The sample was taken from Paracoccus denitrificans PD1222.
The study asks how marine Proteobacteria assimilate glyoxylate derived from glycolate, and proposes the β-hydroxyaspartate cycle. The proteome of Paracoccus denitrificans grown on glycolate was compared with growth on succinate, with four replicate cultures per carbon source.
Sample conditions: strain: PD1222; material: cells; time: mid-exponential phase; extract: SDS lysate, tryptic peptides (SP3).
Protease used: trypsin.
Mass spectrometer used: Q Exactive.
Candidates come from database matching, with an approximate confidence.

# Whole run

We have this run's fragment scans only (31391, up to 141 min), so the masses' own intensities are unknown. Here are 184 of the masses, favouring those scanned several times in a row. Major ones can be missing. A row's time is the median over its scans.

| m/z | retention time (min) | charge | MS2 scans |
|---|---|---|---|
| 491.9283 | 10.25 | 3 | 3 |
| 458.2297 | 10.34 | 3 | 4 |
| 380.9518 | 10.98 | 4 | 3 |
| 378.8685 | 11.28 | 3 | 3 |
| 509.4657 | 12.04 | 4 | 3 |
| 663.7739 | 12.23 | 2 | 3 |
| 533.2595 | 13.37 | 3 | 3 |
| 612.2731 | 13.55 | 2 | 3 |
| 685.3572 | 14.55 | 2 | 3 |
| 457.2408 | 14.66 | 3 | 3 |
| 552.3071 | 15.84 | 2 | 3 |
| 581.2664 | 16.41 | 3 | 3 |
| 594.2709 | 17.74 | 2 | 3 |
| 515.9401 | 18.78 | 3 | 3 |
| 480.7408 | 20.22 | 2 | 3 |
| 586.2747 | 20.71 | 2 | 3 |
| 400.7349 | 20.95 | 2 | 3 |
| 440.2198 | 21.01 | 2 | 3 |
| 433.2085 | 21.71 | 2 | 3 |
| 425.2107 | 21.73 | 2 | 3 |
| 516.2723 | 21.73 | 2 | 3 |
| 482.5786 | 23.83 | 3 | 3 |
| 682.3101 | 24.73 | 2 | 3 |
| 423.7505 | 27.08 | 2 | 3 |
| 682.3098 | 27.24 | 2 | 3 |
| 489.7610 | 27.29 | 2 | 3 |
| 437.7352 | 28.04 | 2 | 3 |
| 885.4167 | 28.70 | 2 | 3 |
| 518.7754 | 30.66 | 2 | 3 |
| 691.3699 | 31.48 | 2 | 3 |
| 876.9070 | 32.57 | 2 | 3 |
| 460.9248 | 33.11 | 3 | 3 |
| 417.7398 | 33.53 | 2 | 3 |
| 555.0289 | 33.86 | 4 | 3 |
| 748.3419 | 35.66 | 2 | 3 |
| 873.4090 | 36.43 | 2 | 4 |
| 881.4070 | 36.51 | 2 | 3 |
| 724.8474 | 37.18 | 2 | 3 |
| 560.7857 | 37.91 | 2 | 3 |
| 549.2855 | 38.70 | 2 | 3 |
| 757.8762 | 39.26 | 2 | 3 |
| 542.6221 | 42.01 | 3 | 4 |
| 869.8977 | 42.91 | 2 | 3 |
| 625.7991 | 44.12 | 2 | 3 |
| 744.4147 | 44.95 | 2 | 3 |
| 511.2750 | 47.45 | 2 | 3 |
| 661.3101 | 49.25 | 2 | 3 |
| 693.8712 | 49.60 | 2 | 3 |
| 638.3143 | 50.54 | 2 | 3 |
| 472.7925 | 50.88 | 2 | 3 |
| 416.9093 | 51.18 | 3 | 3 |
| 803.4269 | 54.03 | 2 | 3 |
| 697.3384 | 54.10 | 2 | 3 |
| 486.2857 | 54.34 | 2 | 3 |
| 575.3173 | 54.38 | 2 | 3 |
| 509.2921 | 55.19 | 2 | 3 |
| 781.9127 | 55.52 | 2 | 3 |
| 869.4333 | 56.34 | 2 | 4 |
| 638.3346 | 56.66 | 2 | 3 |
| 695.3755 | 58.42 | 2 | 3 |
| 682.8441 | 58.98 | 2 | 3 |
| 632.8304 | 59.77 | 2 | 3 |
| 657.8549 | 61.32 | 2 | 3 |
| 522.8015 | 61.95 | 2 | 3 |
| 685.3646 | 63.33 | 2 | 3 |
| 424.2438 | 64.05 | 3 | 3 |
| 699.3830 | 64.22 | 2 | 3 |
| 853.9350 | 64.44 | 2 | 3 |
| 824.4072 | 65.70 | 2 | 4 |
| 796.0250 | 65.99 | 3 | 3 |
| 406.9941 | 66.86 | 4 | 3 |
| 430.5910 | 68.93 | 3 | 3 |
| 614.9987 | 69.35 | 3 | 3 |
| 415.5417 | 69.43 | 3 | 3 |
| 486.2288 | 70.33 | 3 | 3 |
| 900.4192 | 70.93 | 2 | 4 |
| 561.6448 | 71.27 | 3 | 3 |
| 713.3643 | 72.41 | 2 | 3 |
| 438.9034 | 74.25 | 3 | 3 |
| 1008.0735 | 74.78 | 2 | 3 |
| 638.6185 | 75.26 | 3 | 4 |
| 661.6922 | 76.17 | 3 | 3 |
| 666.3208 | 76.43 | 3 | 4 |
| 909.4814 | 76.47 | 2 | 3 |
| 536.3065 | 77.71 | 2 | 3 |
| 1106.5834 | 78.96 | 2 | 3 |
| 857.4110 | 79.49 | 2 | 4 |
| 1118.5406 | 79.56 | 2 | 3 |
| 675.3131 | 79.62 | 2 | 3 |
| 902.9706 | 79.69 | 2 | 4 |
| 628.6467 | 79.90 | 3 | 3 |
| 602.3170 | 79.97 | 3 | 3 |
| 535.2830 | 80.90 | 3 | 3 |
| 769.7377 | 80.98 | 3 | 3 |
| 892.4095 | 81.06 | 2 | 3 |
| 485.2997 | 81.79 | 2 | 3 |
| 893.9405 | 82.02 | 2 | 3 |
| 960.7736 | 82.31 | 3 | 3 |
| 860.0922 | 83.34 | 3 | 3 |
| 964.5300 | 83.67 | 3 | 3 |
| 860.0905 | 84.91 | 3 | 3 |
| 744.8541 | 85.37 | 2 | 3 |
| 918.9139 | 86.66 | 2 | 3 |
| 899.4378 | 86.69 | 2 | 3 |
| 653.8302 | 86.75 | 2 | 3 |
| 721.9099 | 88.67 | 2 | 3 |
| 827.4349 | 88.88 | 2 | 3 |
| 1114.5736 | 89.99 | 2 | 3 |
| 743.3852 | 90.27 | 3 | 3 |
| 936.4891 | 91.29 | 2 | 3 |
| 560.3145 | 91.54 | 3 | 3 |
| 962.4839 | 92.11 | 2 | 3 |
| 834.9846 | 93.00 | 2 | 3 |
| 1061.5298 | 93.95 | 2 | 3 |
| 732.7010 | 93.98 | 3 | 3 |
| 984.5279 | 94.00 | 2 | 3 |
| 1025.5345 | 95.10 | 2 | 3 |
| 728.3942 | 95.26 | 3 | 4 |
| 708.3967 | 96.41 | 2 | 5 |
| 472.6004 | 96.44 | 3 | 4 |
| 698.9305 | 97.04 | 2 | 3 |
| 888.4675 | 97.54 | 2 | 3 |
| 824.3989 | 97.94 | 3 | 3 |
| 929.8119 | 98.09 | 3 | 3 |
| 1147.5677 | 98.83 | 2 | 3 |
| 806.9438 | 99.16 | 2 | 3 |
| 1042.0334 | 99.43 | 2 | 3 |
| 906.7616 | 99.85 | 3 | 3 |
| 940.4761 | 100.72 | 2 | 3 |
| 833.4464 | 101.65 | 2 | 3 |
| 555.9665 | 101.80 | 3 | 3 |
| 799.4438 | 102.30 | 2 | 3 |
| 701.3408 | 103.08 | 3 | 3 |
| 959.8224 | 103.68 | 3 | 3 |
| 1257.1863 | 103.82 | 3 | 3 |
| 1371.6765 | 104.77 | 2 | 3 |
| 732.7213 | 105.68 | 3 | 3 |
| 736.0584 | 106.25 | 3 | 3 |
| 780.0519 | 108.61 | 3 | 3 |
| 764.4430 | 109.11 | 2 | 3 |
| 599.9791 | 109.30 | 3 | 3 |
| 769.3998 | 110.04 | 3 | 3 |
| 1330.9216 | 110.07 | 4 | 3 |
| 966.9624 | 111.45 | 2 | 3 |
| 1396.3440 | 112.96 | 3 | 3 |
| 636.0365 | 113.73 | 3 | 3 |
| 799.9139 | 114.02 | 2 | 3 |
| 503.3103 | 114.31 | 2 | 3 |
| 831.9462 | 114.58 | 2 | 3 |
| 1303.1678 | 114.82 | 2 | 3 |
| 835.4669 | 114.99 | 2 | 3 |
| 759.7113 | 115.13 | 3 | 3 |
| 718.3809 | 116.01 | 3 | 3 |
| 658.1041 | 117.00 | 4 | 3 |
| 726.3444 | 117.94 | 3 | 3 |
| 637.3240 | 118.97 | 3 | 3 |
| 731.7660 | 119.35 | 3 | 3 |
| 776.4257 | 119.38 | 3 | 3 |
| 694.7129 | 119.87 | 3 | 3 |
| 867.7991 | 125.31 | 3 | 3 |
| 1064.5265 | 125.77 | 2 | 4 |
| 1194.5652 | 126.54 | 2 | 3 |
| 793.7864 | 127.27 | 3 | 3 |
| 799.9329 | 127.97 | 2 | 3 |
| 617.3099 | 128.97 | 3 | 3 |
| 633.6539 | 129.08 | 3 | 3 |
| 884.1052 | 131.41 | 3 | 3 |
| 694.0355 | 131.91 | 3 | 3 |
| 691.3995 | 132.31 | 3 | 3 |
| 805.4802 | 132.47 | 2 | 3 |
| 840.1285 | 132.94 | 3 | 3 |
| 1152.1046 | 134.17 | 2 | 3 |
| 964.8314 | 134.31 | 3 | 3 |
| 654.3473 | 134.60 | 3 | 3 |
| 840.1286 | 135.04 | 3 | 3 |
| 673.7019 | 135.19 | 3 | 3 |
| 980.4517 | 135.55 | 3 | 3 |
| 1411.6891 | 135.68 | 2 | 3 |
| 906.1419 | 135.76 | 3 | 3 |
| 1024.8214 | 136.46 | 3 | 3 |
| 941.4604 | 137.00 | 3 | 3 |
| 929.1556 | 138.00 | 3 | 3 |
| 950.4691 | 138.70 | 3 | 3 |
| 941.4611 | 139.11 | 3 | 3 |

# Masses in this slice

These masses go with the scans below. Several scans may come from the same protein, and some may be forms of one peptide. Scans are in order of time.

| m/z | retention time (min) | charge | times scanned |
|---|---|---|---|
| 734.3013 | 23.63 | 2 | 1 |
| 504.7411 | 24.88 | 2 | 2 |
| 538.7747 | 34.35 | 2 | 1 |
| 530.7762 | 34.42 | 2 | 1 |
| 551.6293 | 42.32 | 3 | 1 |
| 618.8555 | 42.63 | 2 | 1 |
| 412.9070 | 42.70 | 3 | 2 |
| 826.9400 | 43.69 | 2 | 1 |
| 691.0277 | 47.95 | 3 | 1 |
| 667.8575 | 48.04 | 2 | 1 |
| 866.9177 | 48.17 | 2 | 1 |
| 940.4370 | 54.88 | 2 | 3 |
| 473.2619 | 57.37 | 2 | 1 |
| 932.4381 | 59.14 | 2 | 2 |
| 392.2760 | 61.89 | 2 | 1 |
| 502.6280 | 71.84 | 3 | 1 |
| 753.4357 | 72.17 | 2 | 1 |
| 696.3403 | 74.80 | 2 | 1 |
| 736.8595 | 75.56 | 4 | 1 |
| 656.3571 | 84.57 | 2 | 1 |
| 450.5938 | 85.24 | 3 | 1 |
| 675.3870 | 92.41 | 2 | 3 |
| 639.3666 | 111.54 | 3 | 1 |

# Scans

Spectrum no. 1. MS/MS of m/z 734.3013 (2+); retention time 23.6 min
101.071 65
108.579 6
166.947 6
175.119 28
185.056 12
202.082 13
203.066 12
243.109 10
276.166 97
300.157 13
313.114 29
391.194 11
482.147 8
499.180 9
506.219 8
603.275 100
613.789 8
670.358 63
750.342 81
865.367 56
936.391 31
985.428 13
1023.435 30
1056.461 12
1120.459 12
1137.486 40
Best hit: DSQNSADFPDDTR - 99%
Marked peaks: y5 (603.275), y2 (276.166), y6 (750.342), imm Q (101.071), y7 (865.367), y10 (1137.486), y8 (936.391), y9 (1023.435), b3-H2O (313.114), y1 (175.119), NS internal (202.082), b2-H2O (185.056), b2 (203.066), y10-NH3 (1120.459), y3 (391.194), QN internal (243.109), y4 (506.219)

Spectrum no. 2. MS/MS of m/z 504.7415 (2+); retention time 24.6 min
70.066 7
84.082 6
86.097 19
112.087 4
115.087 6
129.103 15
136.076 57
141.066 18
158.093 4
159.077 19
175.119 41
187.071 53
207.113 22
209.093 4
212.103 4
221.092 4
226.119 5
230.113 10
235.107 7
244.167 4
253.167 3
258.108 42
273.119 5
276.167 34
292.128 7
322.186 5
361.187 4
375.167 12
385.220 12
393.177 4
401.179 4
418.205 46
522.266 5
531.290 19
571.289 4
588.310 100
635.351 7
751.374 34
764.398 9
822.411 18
Best hit: ADAYGLGADR - 99%
Marked peaks: y6 (588.310), imm Y (136.076), b2 (187.071), y4 (418.205), b3 (258.108), y1 (175.119), y7 (751.374), AY-CO internal (207.113), imm L/I (86.097), a2 (159.077), y5 (531.290), y8 (822.411), a3 (230.113), AY internal (235.107), AYG internal (292.128), y2-NH3 (273.119), y6-NH3 (571.289), YG internal (221.092), y4-NH3 (401.179), imm R-NH3 (112.087), y1-NH3 (158.093), y3 (361.187)

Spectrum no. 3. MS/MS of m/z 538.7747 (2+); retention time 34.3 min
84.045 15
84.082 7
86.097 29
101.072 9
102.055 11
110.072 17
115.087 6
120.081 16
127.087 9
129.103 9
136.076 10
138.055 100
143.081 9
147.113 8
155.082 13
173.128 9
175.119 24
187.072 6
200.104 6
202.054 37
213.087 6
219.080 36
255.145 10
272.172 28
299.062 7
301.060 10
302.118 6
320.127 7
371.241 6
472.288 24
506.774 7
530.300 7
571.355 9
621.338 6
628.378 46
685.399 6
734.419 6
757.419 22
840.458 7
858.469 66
Best hit: AM[+15.9949]TEGVTVPR - 99%
Marked peaks: y8 (858.469), y6 (628.378), b2 (219.080), y2 (272.172), y4 (472.288), y1 (175.119), y7 (757.419), imm E-H2O (84.045), b2-CH4SO (155.082), imm E (102.055), y2-NH3 (255.145), y5 (571.355), p-CH4SO(2+) (506.774), b3 (320.127), y8-H2O (840.458), b3-H2O (302.118), EG internal (187.072), y3 (371.241)

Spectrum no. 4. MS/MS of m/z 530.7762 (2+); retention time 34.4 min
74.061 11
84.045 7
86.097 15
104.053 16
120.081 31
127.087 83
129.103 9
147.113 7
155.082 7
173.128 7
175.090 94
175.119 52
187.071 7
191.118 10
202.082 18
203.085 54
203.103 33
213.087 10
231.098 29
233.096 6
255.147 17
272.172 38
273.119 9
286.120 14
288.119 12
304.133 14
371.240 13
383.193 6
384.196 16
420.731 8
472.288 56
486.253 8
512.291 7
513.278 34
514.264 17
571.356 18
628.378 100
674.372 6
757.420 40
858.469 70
Against scan 3, this peptide measures about 16.00 Da lighter. The peaks in common include that scan's y1, y2, y3, y4, y5, y6, y7 and y8. Shifted by that mass: that scan's b2 to 203.085, b3 to 304.133.
Best hit: AMTEGVTVPR - 99%
Marked peaks: y6 (628.378), a2 (175.090), y8 (858.469), y4 (472.288), b2 (203.085), y1 (175.119), y7 (757.420), y2 (272.172), TE-CO internal (203.103), TE internal (231.098), y5 (571.356), y2-NH3 (255.147), imm M (104.053), b3-H2O (286.120), b3 (304.133), y3 (371.240), TEG internal (288.119), imm T (74.061), TE-H2O internal (213.087), y8-H2O(2+) (420.731), y9-H2O(2+) (486.253), imm E-H2O (84.045), EG internal (187.071), MT internal (233.096)

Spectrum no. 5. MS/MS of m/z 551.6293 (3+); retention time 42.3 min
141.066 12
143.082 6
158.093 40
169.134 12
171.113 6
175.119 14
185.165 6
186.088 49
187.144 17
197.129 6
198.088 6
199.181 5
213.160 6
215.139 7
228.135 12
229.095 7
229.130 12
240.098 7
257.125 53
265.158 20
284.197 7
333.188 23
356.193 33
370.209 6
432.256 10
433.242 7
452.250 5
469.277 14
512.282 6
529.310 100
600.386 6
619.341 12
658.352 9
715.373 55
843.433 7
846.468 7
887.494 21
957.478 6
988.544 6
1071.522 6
Best hit: NAAVILNNQGEPVGTR - 99%
Marked peaks: y5 (529.310), y7 (715.373), b3 (257.125), b2 (186.088), a2 (158.093), b4 (356.193), y3 (333.188), y5(2+) (265.158), b5 (469.277), y1 (175.119), PV-CO internal (169.134), LN internal (228.135), a3 (229.130), y4 (432.256), y6 (658.352), y8 (843.433), b3-NH3 (240.098), AVI internal (284.197), NN internal (229.095), AV internal (171.113), VI internal (213.160), VI-CO internal (185.165), y10 (1071.522), y5-NH3 (512.282), PV internal (197.129), AA internal (143.082), y9 (957.478), b5-NH3 (452.250)

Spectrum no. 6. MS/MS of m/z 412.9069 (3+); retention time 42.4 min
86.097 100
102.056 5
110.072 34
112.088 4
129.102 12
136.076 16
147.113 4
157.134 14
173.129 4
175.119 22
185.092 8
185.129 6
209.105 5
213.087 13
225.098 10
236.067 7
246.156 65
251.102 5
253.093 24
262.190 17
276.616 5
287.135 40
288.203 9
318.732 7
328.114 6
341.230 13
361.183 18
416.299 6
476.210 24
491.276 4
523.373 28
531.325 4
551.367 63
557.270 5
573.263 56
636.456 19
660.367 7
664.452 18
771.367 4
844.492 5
Best hit: AIRPLLPDDAR - 99%
Marked peaks: imm L/I (86.097), y2 (246.156), b5 (551.367), y5 (573.263), y5(2+) (287.135), a5 (523.373), y4 (476.210), y1 (175.119), a6 (636.456), b6 (664.452), y3 (361.183), a2 (157.134), PD internal (213.087), b3 (341.230), PD-CO internal (185.092), PDD internal (328.114), b2 (185.129), imm R-NH3 (112.088)

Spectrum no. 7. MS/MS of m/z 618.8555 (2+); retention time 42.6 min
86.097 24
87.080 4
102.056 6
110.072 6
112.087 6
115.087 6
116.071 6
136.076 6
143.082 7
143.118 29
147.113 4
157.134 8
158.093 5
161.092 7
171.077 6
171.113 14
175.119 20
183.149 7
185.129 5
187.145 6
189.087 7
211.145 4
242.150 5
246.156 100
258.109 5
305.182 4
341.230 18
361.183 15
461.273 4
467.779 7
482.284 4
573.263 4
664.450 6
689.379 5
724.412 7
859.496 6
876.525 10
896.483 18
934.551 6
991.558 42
The same neutral mass as scan 6, in a different charge state and at about the same time. The peaks in common include that scan's b2, b3, b6, y1, y2, y3 and y5.
Best hit: AIRPLLPDDAR - 99%
Marked peaks: y2 (246.156), b9 (991.558), imm L/I (86.097), y1 (175.119), b3 (341.230), y8 (896.483), y3 (361.183), b8 (876.525), a2 (157.134), PL-CO internal (183.149), imm R-NH3 (112.087), b6 (664.450), b2 (185.129), y1-NH3 (158.093), PL internal (211.145), y5 (573.263)

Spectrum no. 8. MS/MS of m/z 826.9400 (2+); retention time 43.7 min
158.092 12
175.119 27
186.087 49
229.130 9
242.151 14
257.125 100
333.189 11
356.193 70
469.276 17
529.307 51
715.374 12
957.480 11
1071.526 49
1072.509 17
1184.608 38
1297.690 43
Same neutral mass as scan 5, in a different charge state. Shared peaks include scan 5's b4, b5, y1, y3, y5, y7, y9 and y10.
Best hit: NAAVILNNQGEPVGTR - 99%
Marked peaks: b3 (257.125), b4 (356.193), y5 (529.307), b2 (186.087), y10 (1071.526), y12 (1297.690), y11 (1184.608), y1 (175.119), b5 (469.276), AAV internal (242.151), a2 (158.092), y7 (715.374), y9 (957.480), y3 (333.189), a3 (229.130)

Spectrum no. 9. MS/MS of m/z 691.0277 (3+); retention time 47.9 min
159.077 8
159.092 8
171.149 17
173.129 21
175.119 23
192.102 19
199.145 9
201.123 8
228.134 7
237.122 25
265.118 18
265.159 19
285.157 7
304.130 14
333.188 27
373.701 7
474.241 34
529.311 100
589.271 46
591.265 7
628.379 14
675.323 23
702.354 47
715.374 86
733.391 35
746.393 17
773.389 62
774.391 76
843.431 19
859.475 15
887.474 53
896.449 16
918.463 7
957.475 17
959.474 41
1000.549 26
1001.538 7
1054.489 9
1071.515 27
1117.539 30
Compared with scan 5, this peptide measures about 418.20 Da heavier. The peaks in common include that scan's y1, y3, y5, y5(2+), y7, y8, y9 and y10. Shifted by that mass: scan 5's b3 to 675.323 (b6 here), b4 to 774.391 (b7 here), b5 to 887.474 (b8 here).
Best hit: FDRNAAVILNNQGEPVGTR - 99%
Marked peaks: y5 (529.311), y7 (715.374), b7 (774.391), b8 (887.474), y10 (1071.515), y3 (333.188), b9 (1000.549), y1 (175.119), b6 (675.323), y8 (843.431), y5(2+) (265.159), y9 (957.475), a7 (746.393), a8 (859.475), y10-NH3 (1054.489), GT internal (159.077), LN internal (228.134)
Another precursor seems to contribute: YTGTWALDGGNAR, 2+, precursor 691.33. Ions: b2 (265.118), y5 (474.241), y6 (589.271), y7 (702.354), y8 (773.389), y9 (959.474), y11 (1117.539)

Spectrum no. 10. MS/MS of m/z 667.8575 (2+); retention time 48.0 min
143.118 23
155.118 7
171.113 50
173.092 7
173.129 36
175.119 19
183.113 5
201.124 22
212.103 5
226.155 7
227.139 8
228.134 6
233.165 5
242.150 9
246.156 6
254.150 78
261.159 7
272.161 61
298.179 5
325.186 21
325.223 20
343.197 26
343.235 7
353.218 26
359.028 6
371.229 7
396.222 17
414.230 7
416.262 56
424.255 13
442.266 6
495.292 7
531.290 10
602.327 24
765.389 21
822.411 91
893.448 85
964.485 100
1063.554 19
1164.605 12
Best hit: VATVAAGYADGLAR - 99%
Marked peaks: y10 (964.485), y8 (822.411), y9 (893.448), b3-H2O (254.150), b3 (272.161), y4 (416.262), b2 (171.113), TV-CO internal (173.129), b4-H2O (353.218), ATVA internal (343.197), y6 (602.327), a2 (143.118), TV internal (201.124), y7 (765.389), y11 (1063.554), y1 (175.119), b5-H2O (424.255), y12 (1164.605), y5 (531.290), VAA internal (242.150), AT internal (173.092), b6-H2O (495.292), b4 (371.229), a4 (343.235), y2 (246.156), b5 (442.266), TV-H2O internal (183.113)

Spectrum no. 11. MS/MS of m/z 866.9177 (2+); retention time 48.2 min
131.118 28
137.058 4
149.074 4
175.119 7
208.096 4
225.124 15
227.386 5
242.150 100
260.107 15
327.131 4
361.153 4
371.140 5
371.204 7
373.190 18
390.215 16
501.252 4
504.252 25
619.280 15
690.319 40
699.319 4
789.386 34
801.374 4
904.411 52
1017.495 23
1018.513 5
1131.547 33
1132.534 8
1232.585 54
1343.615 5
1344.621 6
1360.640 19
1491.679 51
Best hit: IQMQTNLDVADNSGAR - 99%
Marked peaks: b2 (242.150), y12 (1232.585), y9 (904.411), y14 (1491.679), y7 (690.319), y8 (789.386), y11 (1131.547), y5 (504.252), y10 (1017.495), y13 (1360.640), b3 (373.190), QM internal (260.107), b2-NH3 (225.124), y6 (619.280), y1 (175.119), b12+i (1344.621), b12 (1343.615), y15-H2O(2+) (801.374), b4 (501.252), b6-NH3 (699.319), MQT internal (361.153)

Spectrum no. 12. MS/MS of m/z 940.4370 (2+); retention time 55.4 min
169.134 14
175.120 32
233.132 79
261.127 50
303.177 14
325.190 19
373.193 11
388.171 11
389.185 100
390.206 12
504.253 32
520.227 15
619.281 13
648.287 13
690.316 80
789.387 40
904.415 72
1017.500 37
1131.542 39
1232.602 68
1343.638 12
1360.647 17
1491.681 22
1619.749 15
Relative to scan 11, the neutral mass is about 147.04 Da heavier. The peaks in common include that scan's y7, y8, y9, y10, y11, y12, y13 and y14. Moved by the same mass: that scan's b2 to 389.185 (b3 here), b3 to 520.227 (b4 here), b4 to 648.287 (b5 here).
Best hit: M[+15.9949]IQMQTNLDVADNSGAR - 99%
Marked peaks: b3 (389.185), y7 (690.316), a2 (233.132), y9 (904.415), y12 (1232.602), b2 (261.127), y8 (789.387), y11 (1131.542), y10 (1017.500), y5 (504.253), y1 (175.120), y14 (1491.681), b3-CH4SO (325.190), y13 (1360.647), b4 (520.227), y15 (1619.749), y3 (303.177), b5 (648.287), y6 (619.281), y13-NH3 (1343.638), y4 (390.206), IQM internal (373.193)

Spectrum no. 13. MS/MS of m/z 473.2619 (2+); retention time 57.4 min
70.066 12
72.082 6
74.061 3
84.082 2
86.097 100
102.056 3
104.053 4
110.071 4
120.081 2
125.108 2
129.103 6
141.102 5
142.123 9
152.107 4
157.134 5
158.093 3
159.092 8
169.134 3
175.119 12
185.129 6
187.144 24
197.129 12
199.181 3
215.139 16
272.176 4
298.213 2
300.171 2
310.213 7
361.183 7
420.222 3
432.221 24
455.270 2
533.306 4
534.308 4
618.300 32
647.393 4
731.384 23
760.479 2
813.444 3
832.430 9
Best hit: LTLWAGER - 99%
Marked peaks: imm L/I (86.097), y5 (618.300), y4 (432.221), a2 (187.144), y6 (731.384), b2 (215.139), b2-H2O (197.129), y1 (175.119), y7 (832.430), imm W (159.092), b3-H2O (310.213), y3 (361.183), LW-CO internal (272.176), imm T (74.061), y1-NH3 (158.093), imm E (102.056), LW internal (300.171)

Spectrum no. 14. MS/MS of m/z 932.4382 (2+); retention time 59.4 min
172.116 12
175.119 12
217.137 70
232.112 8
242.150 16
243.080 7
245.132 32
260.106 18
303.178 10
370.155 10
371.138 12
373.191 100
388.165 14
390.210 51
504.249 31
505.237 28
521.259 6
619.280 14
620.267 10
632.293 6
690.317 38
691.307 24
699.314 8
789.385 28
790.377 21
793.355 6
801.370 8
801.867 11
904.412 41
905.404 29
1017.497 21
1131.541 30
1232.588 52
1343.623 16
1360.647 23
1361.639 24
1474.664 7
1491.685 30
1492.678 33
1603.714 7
Against scan 12, the neutral mass is about 16.00 Da lighter. The peaks in common include scan 12's y6, y7, y8, y9, y10, y11, y12 and y14. Shifted by that mass: scan 12's b2 to 245.132, b3 to 373.191, b5 to 632.293.
Best hit: MIQMQTNLDVADNSGAR - 99%
Marked peaks: b3 (373.191), a2 (217.137), y12 (1232.588), y4 (390.210), y9 (904.412), y7 (690.317), y14+i (1492.678), b2 (245.132), y5 (504.249), y11 (1131.541), y14 (1491.685), y8 (789.385), y10 (1017.497), QM internal (260.106), IQ internal (242.150), y6 (619.280), QMQ internal (388.165), y1 (175.119), y15-NH3(2+) (801.867), y3 (303.178), y15-H2O(2+) (801.370), QM-CO internal (232.112), b13 (1474.664), b5 (632.293)

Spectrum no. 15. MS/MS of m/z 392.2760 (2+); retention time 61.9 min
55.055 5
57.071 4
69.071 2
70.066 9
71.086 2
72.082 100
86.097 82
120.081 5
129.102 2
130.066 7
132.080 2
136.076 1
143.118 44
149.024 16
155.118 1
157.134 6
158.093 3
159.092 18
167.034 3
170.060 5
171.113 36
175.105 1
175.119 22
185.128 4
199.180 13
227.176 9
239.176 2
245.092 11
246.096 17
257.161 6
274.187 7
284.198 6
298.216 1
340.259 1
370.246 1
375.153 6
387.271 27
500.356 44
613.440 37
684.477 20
Best hit: VAIILVR - 90%; alternatively VALLLVR - 10%
The sequence fits with Ile and with Leu.
Marked peaks (top candidate): imm V (72.082), imm L/I (86.097), y4 (500.356), a2 (143.118), y5 (613.440), b2 (171.113), y3 (387.271), y1 (175.119), y6 (684.477), II-CO internal (199.180), II internal (227.176), y2 (274.187), y2-NH3 (257.161), b3 (284.198), AI-CO internal (157.134), AI internal (185.128), y1-NH3 (158.093), y3-NH3 (370.246), IIL internal (340.259)

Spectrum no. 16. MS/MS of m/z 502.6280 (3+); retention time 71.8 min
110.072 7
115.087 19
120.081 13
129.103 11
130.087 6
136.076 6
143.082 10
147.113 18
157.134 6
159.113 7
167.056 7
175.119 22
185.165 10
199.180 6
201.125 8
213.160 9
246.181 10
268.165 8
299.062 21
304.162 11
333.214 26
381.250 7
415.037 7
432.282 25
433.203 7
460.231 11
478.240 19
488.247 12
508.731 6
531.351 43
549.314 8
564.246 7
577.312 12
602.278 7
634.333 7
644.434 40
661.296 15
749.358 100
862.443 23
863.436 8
Best hit: RYASVGDIIVVSVK - 99%
Marked peaks: b7 (749.358), y5 (531.351), y6 (644.434), y3 (333.214), y4 (432.282), b8 (862.443), b4 (478.240), y1 (147.113), b5 (577.312), y1-H2O (129.103), b4-H2O (460.231), IV-CO internal (185.165), y2 (246.181), IV internal (213.160), a5 (549.314), b6 (634.333), y1-NH3 (130.087), imm Y (136.076)

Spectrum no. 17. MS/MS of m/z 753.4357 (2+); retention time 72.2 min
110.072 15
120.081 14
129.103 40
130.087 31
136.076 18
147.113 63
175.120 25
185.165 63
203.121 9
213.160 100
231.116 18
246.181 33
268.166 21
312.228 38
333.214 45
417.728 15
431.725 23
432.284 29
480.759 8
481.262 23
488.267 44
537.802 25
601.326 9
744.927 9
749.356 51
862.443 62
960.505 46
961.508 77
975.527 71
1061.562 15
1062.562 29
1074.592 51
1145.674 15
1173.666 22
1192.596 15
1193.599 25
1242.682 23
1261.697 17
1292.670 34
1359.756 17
Same neutral mass as scan 16, in a different charge state and at about the same time. The peaks in common include scan 16's b7, b8, y1, y2, y3 and y4.
Best hit: RYASVGDIIVVSVK - 99%
Marked peaks: IV internal (213.160), b9 (975.527), y1 (147.113), IV-CO internal (185.165), b8 (862.443), b7 (749.356), b10 (1074.592), y3 (333.214), b9(2+) (488.267), y1-H2O (129.103), IVV internal (312.228), y2 (246.181), y1-NH3 (130.087), y4 (432.284), b10(2+) (537.802), b8(2+) (431.725), b12-H2O (1242.682), b11 (1173.666), imm Y (136.076), b13 (1359.756), a11 (1145.674), p-NH3(2+) (744.927)

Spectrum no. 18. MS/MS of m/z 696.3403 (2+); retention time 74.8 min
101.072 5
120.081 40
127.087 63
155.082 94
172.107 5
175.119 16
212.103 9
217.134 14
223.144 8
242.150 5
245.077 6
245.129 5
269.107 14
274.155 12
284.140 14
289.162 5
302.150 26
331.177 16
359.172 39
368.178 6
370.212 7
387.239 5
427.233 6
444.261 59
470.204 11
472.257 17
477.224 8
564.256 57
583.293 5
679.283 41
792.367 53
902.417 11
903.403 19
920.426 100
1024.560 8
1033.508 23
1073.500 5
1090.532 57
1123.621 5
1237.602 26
Best hit: GPFGIQLDSGMNR - 99%
Marked peaks: y8 (920.426), b2 (155.082), a2 (127.087), a5 (444.261), y10 (1090.532), y5 (564.256), y7 (792.367), y6 (679.283), imm F (120.081), b4 (359.172), y11 (1237.602), b3 (302.150), y9 (1033.508), y8-NH3 (903.403), b5 (472.257), y1 (175.119), a4 (331.177), PF-CO internal (217.134), b3-H2O (284.140), a3 (274.155), y8-H2O (902.417), y4 (477.224), y10-NH3 (1073.500), PF internal (245.129), b6-NH3 (583.293), imm Q (101.072), y2 (289.162), IQ internal (242.150)

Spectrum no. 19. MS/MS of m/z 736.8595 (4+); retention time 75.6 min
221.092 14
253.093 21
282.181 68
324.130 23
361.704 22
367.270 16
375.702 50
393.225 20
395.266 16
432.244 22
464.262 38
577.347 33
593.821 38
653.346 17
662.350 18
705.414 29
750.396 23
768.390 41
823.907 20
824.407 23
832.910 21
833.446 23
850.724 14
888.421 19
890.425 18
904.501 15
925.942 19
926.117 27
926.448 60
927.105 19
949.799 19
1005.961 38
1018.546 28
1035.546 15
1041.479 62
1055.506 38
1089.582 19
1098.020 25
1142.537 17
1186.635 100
Best hit: PALIMSHLAC[+57.0215]ADEPDHPANAQQLAAFR - 99%
Marked peaks: y11 (1186.635), b3 (282.181), y19(2+) (1041.479), y25(3+)+i (926.448), b7(2+) (375.702), y14(2+) (768.390), y4 (464.262), y11(2+) (593.821), y18(2+) (1005.961), y5 (577.347), y9 (1018.546), y25(3+) (926.117), y20(2+) (1098.020), b7 (750.396), y15-H2O(2+)+i (824.407), b8(2+) (432.244), DH internal (253.093), y15(2+) (832.910), y15-H2O(2+) (823.907), y3 (393.225), y17(2+) (925.942), y24(3+) (888.421), y26(3+) (949.799), y10 (1089.582), y16(2+) (890.425), y12(2+) (662.350), b4 (395.266), a4 (367.270), y8 (904.501), y23(3+) (850.724)

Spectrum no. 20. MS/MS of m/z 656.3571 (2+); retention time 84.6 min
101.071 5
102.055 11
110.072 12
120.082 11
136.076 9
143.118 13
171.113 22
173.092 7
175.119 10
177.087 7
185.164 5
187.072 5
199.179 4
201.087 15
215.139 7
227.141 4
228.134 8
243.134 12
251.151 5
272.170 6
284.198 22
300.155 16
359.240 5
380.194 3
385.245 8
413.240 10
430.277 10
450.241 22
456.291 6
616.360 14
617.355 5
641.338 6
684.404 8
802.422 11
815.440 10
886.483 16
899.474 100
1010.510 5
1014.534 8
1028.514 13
Best hit: LGIEPGEWAAIR - 99%
Marked peaks: y8 (899.474), y8(2+) (450.241), b2 (171.113), b3 (284.198), y5 (616.360), a2 (143.118), y9 (1028.514), IE internal (243.134), y7 (802.422), imm E (102.055), y1 (175.119), y4 (430.277), b4 (413.240), a4 (385.245), IE-CO internal (215.139), y9-H2O (1010.510), GE internal (187.072), y3 (359.240)
Another precursor seems to contribute: AEVQAMLDALPR, 2+, precursor 657.35. Ions: b2 (201.087), y2 (272.170), b3 (300.155), y4 (456.291), y6 (684.404), y7 (815.440), y8 (886.483), y9 (1014.534)

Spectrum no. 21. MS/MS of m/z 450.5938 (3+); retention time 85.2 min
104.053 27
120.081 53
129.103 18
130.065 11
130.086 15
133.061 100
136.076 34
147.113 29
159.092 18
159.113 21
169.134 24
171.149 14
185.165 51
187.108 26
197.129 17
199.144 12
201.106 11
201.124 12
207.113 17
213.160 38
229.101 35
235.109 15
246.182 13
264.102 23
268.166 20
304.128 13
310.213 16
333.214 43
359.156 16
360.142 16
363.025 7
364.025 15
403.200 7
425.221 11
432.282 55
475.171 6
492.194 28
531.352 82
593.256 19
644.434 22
Relative to scan 17, the neutral mass is about 156.10 Da lighter. Recurring here: scan 17's y1, y2, y3 and y4. Shifted by that mass: scan 17's b7 to 593.256 (b6 here).
Best hit: YASVGDIIVVSVK - 99%
Marked peaks: y5 (531.352), y4 (432.282), y3 (333.214), imm Y (136.076), y1 (147.113), y6 (644.434), b6 (593.256), y1-H2O (129.103), a2 (207.113), SVGD internal (359.156), y1-NH3 (130.086), b2 (235.109), b3-H2O (304.128), y2 (246.182), b4-H2O (403.200)

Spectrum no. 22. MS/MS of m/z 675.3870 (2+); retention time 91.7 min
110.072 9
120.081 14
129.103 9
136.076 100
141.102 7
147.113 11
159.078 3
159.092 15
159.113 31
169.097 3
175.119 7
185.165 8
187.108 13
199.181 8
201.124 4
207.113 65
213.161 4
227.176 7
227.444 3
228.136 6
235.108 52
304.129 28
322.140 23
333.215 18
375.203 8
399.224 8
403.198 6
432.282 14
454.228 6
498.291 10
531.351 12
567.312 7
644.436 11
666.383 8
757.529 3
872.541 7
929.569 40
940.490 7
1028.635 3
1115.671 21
The same neutral mass as scan 21, at another charge, but 6 min later. Recurring here: that scan's b2, y1, y3, y4, y5 and y6.
Best hit: YASVGDIIVVSVK - 99%
Marked peaks: imm Y (136.076), a2 (207.113), b2 (235.108), y9 (929.569), SV-CO internal (159.113), b3-H2O (304.129), b3 (322.140), y11 (1115.671), y3 (333.215), y4 (432.282), SV internal (187.108), y5 (531.351), y1 (147.113), y6 (644.436), y1-H2O (129.103), II-CO internal (199.181), p-H2O(2+) (666.383), IV-CO internal (185.165), GDII internal (399.224), II internal (227.176), y8 (872.541), b4-H2O (403.198), IV internal (213.161), y10 (1028.635), SV-H2O internal (169.097), AS internal (159.078)

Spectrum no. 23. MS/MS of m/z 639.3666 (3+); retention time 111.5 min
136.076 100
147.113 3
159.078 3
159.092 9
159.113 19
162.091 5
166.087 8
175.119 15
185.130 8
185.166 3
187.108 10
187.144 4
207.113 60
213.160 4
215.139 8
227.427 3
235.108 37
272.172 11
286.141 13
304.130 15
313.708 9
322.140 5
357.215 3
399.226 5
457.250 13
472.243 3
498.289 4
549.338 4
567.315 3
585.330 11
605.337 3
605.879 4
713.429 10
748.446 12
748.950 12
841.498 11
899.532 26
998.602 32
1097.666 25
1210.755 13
Compared with scan 21, this peptide measures about 566.32 Da heavier. Shared peaks include that scan's b2. Moved by the same mass: that scan's y1 to 713.429 (y6 here), y3 to 899.532 (y8 here), y4 to 998.602 (y9 here), y5 to 1097.666 (y10 here), y6 to 1210.755 (y11 here).
Best hit: YASVGDIIVVSVKEAIPR - 99%
Marked peaks: imm Y (136.076), a2 (207.113), b2 (235.108), y9 (998.602), y8 (899.532), y10 (1097.666), SV-CO internal (159.113), b3-H2O (304.130), y1 (175.119), GDI internal (286.141), y11 (1210.755), y14(2+)+i (748.950), y14(2+) (748.446), y16(2+) (841.498), y2 (272.172), y5 (585.330), SV internal (187.108), y6 (713.429), AI internal (185.130), b3 (322.140), GDII internal (399.226), y10(2+) (549.338), y11(2+) (605.879), IV internal (213.160), AS internal (159.078), y6(2+) (357.215), IV-CO internal (185.166)

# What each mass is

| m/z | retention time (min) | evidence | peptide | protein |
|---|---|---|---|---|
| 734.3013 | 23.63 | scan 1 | DSQNSADFPDDTR | DUF1223 domain-containing protein (A1BA20) |
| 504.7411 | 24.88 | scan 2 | ADAYGLGADR | Alanine racemase (A1B8B2) |
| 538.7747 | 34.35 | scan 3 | AM[+15.9949]TEGVTVPR | Alanine racemase (A1B8B2) |
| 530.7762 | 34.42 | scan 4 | AMTEGVTVPR | Alanine racemase (A1B8B2) |
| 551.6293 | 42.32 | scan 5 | NAAVILNNQGEPVGTR | rplN |
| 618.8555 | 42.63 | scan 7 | AIRPLLPDDAR | Alanine racemase (A1B8B2) |
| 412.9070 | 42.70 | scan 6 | AIRPLLPDDAR | Alanine racemase (A1B8B2) |
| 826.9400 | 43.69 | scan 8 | NAAVILNNQGEPVGTR | rplN |
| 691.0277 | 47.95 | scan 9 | FDRNAAVILNNQGEPVGTR | rplN |
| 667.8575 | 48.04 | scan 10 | VATVAAGYADGLAR | Alanine racemase (A1B8B2) |
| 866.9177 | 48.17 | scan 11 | IQMQTNLDVADNSGAR | rplN |
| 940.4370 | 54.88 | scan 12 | M[+15.9949]IQMQTNLDVADNSGAR | rplN |
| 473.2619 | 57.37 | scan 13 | LTLWAGER | Alanine racemase (A1B8B2) |
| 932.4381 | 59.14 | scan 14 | MIQMQTNLDVADNSGAR | rplN |
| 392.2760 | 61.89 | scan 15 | VAIILVR | DUF1223 domain-containing protein (A1BA20) |
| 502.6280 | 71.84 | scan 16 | RYASVGDIIVVSVK | rplN |
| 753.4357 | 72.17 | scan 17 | RYASVGDIIVVSVK | rplN |
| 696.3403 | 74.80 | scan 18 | GPFGIQLDSGMNR | Alanine racemase (A1B8B2) |
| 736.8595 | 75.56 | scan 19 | PALIMSHLAC[+57.0215]ADEPDHPANAQQLAAFR | Alanine racemase (A1B8B2) |
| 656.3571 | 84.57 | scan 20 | LGIEPGEWAAIR | Alanine racemase (A1B8B2) |
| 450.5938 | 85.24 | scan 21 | YASVGDIIVVSVK | rplN |
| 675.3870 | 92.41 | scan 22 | YASVGDIIVVSVK | rplN |
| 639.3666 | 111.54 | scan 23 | YASVGDIIVVSVKEAIPR | rplN |

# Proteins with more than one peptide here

- Scans 1 and 15: 2 peptides of DUF1223 domain-containing protein (Pden_4300, A1BA20). These scans cover residues 271-277 and 324-336 of its 363 residues.
- Scans 2, 3, 4, 6, 7, 10, 13, 18, 19 and 20: 8 peptides of Alanine racemase (Pden_3689, A1B8B2). These scans cover residues 58-67, 90-100, 136-160, 168-204, 274-287 and 295-302 of its 365 residues.
- Scans 5, 8, 9, 11, 12, 14, 16, 17, 21, 22 and 23: 7 peptides of Large ribosomal subunit protein uL14 (rplN, A1B037). These scans cover residues 1-17, 31-49 and 79-97 of its 122 residues.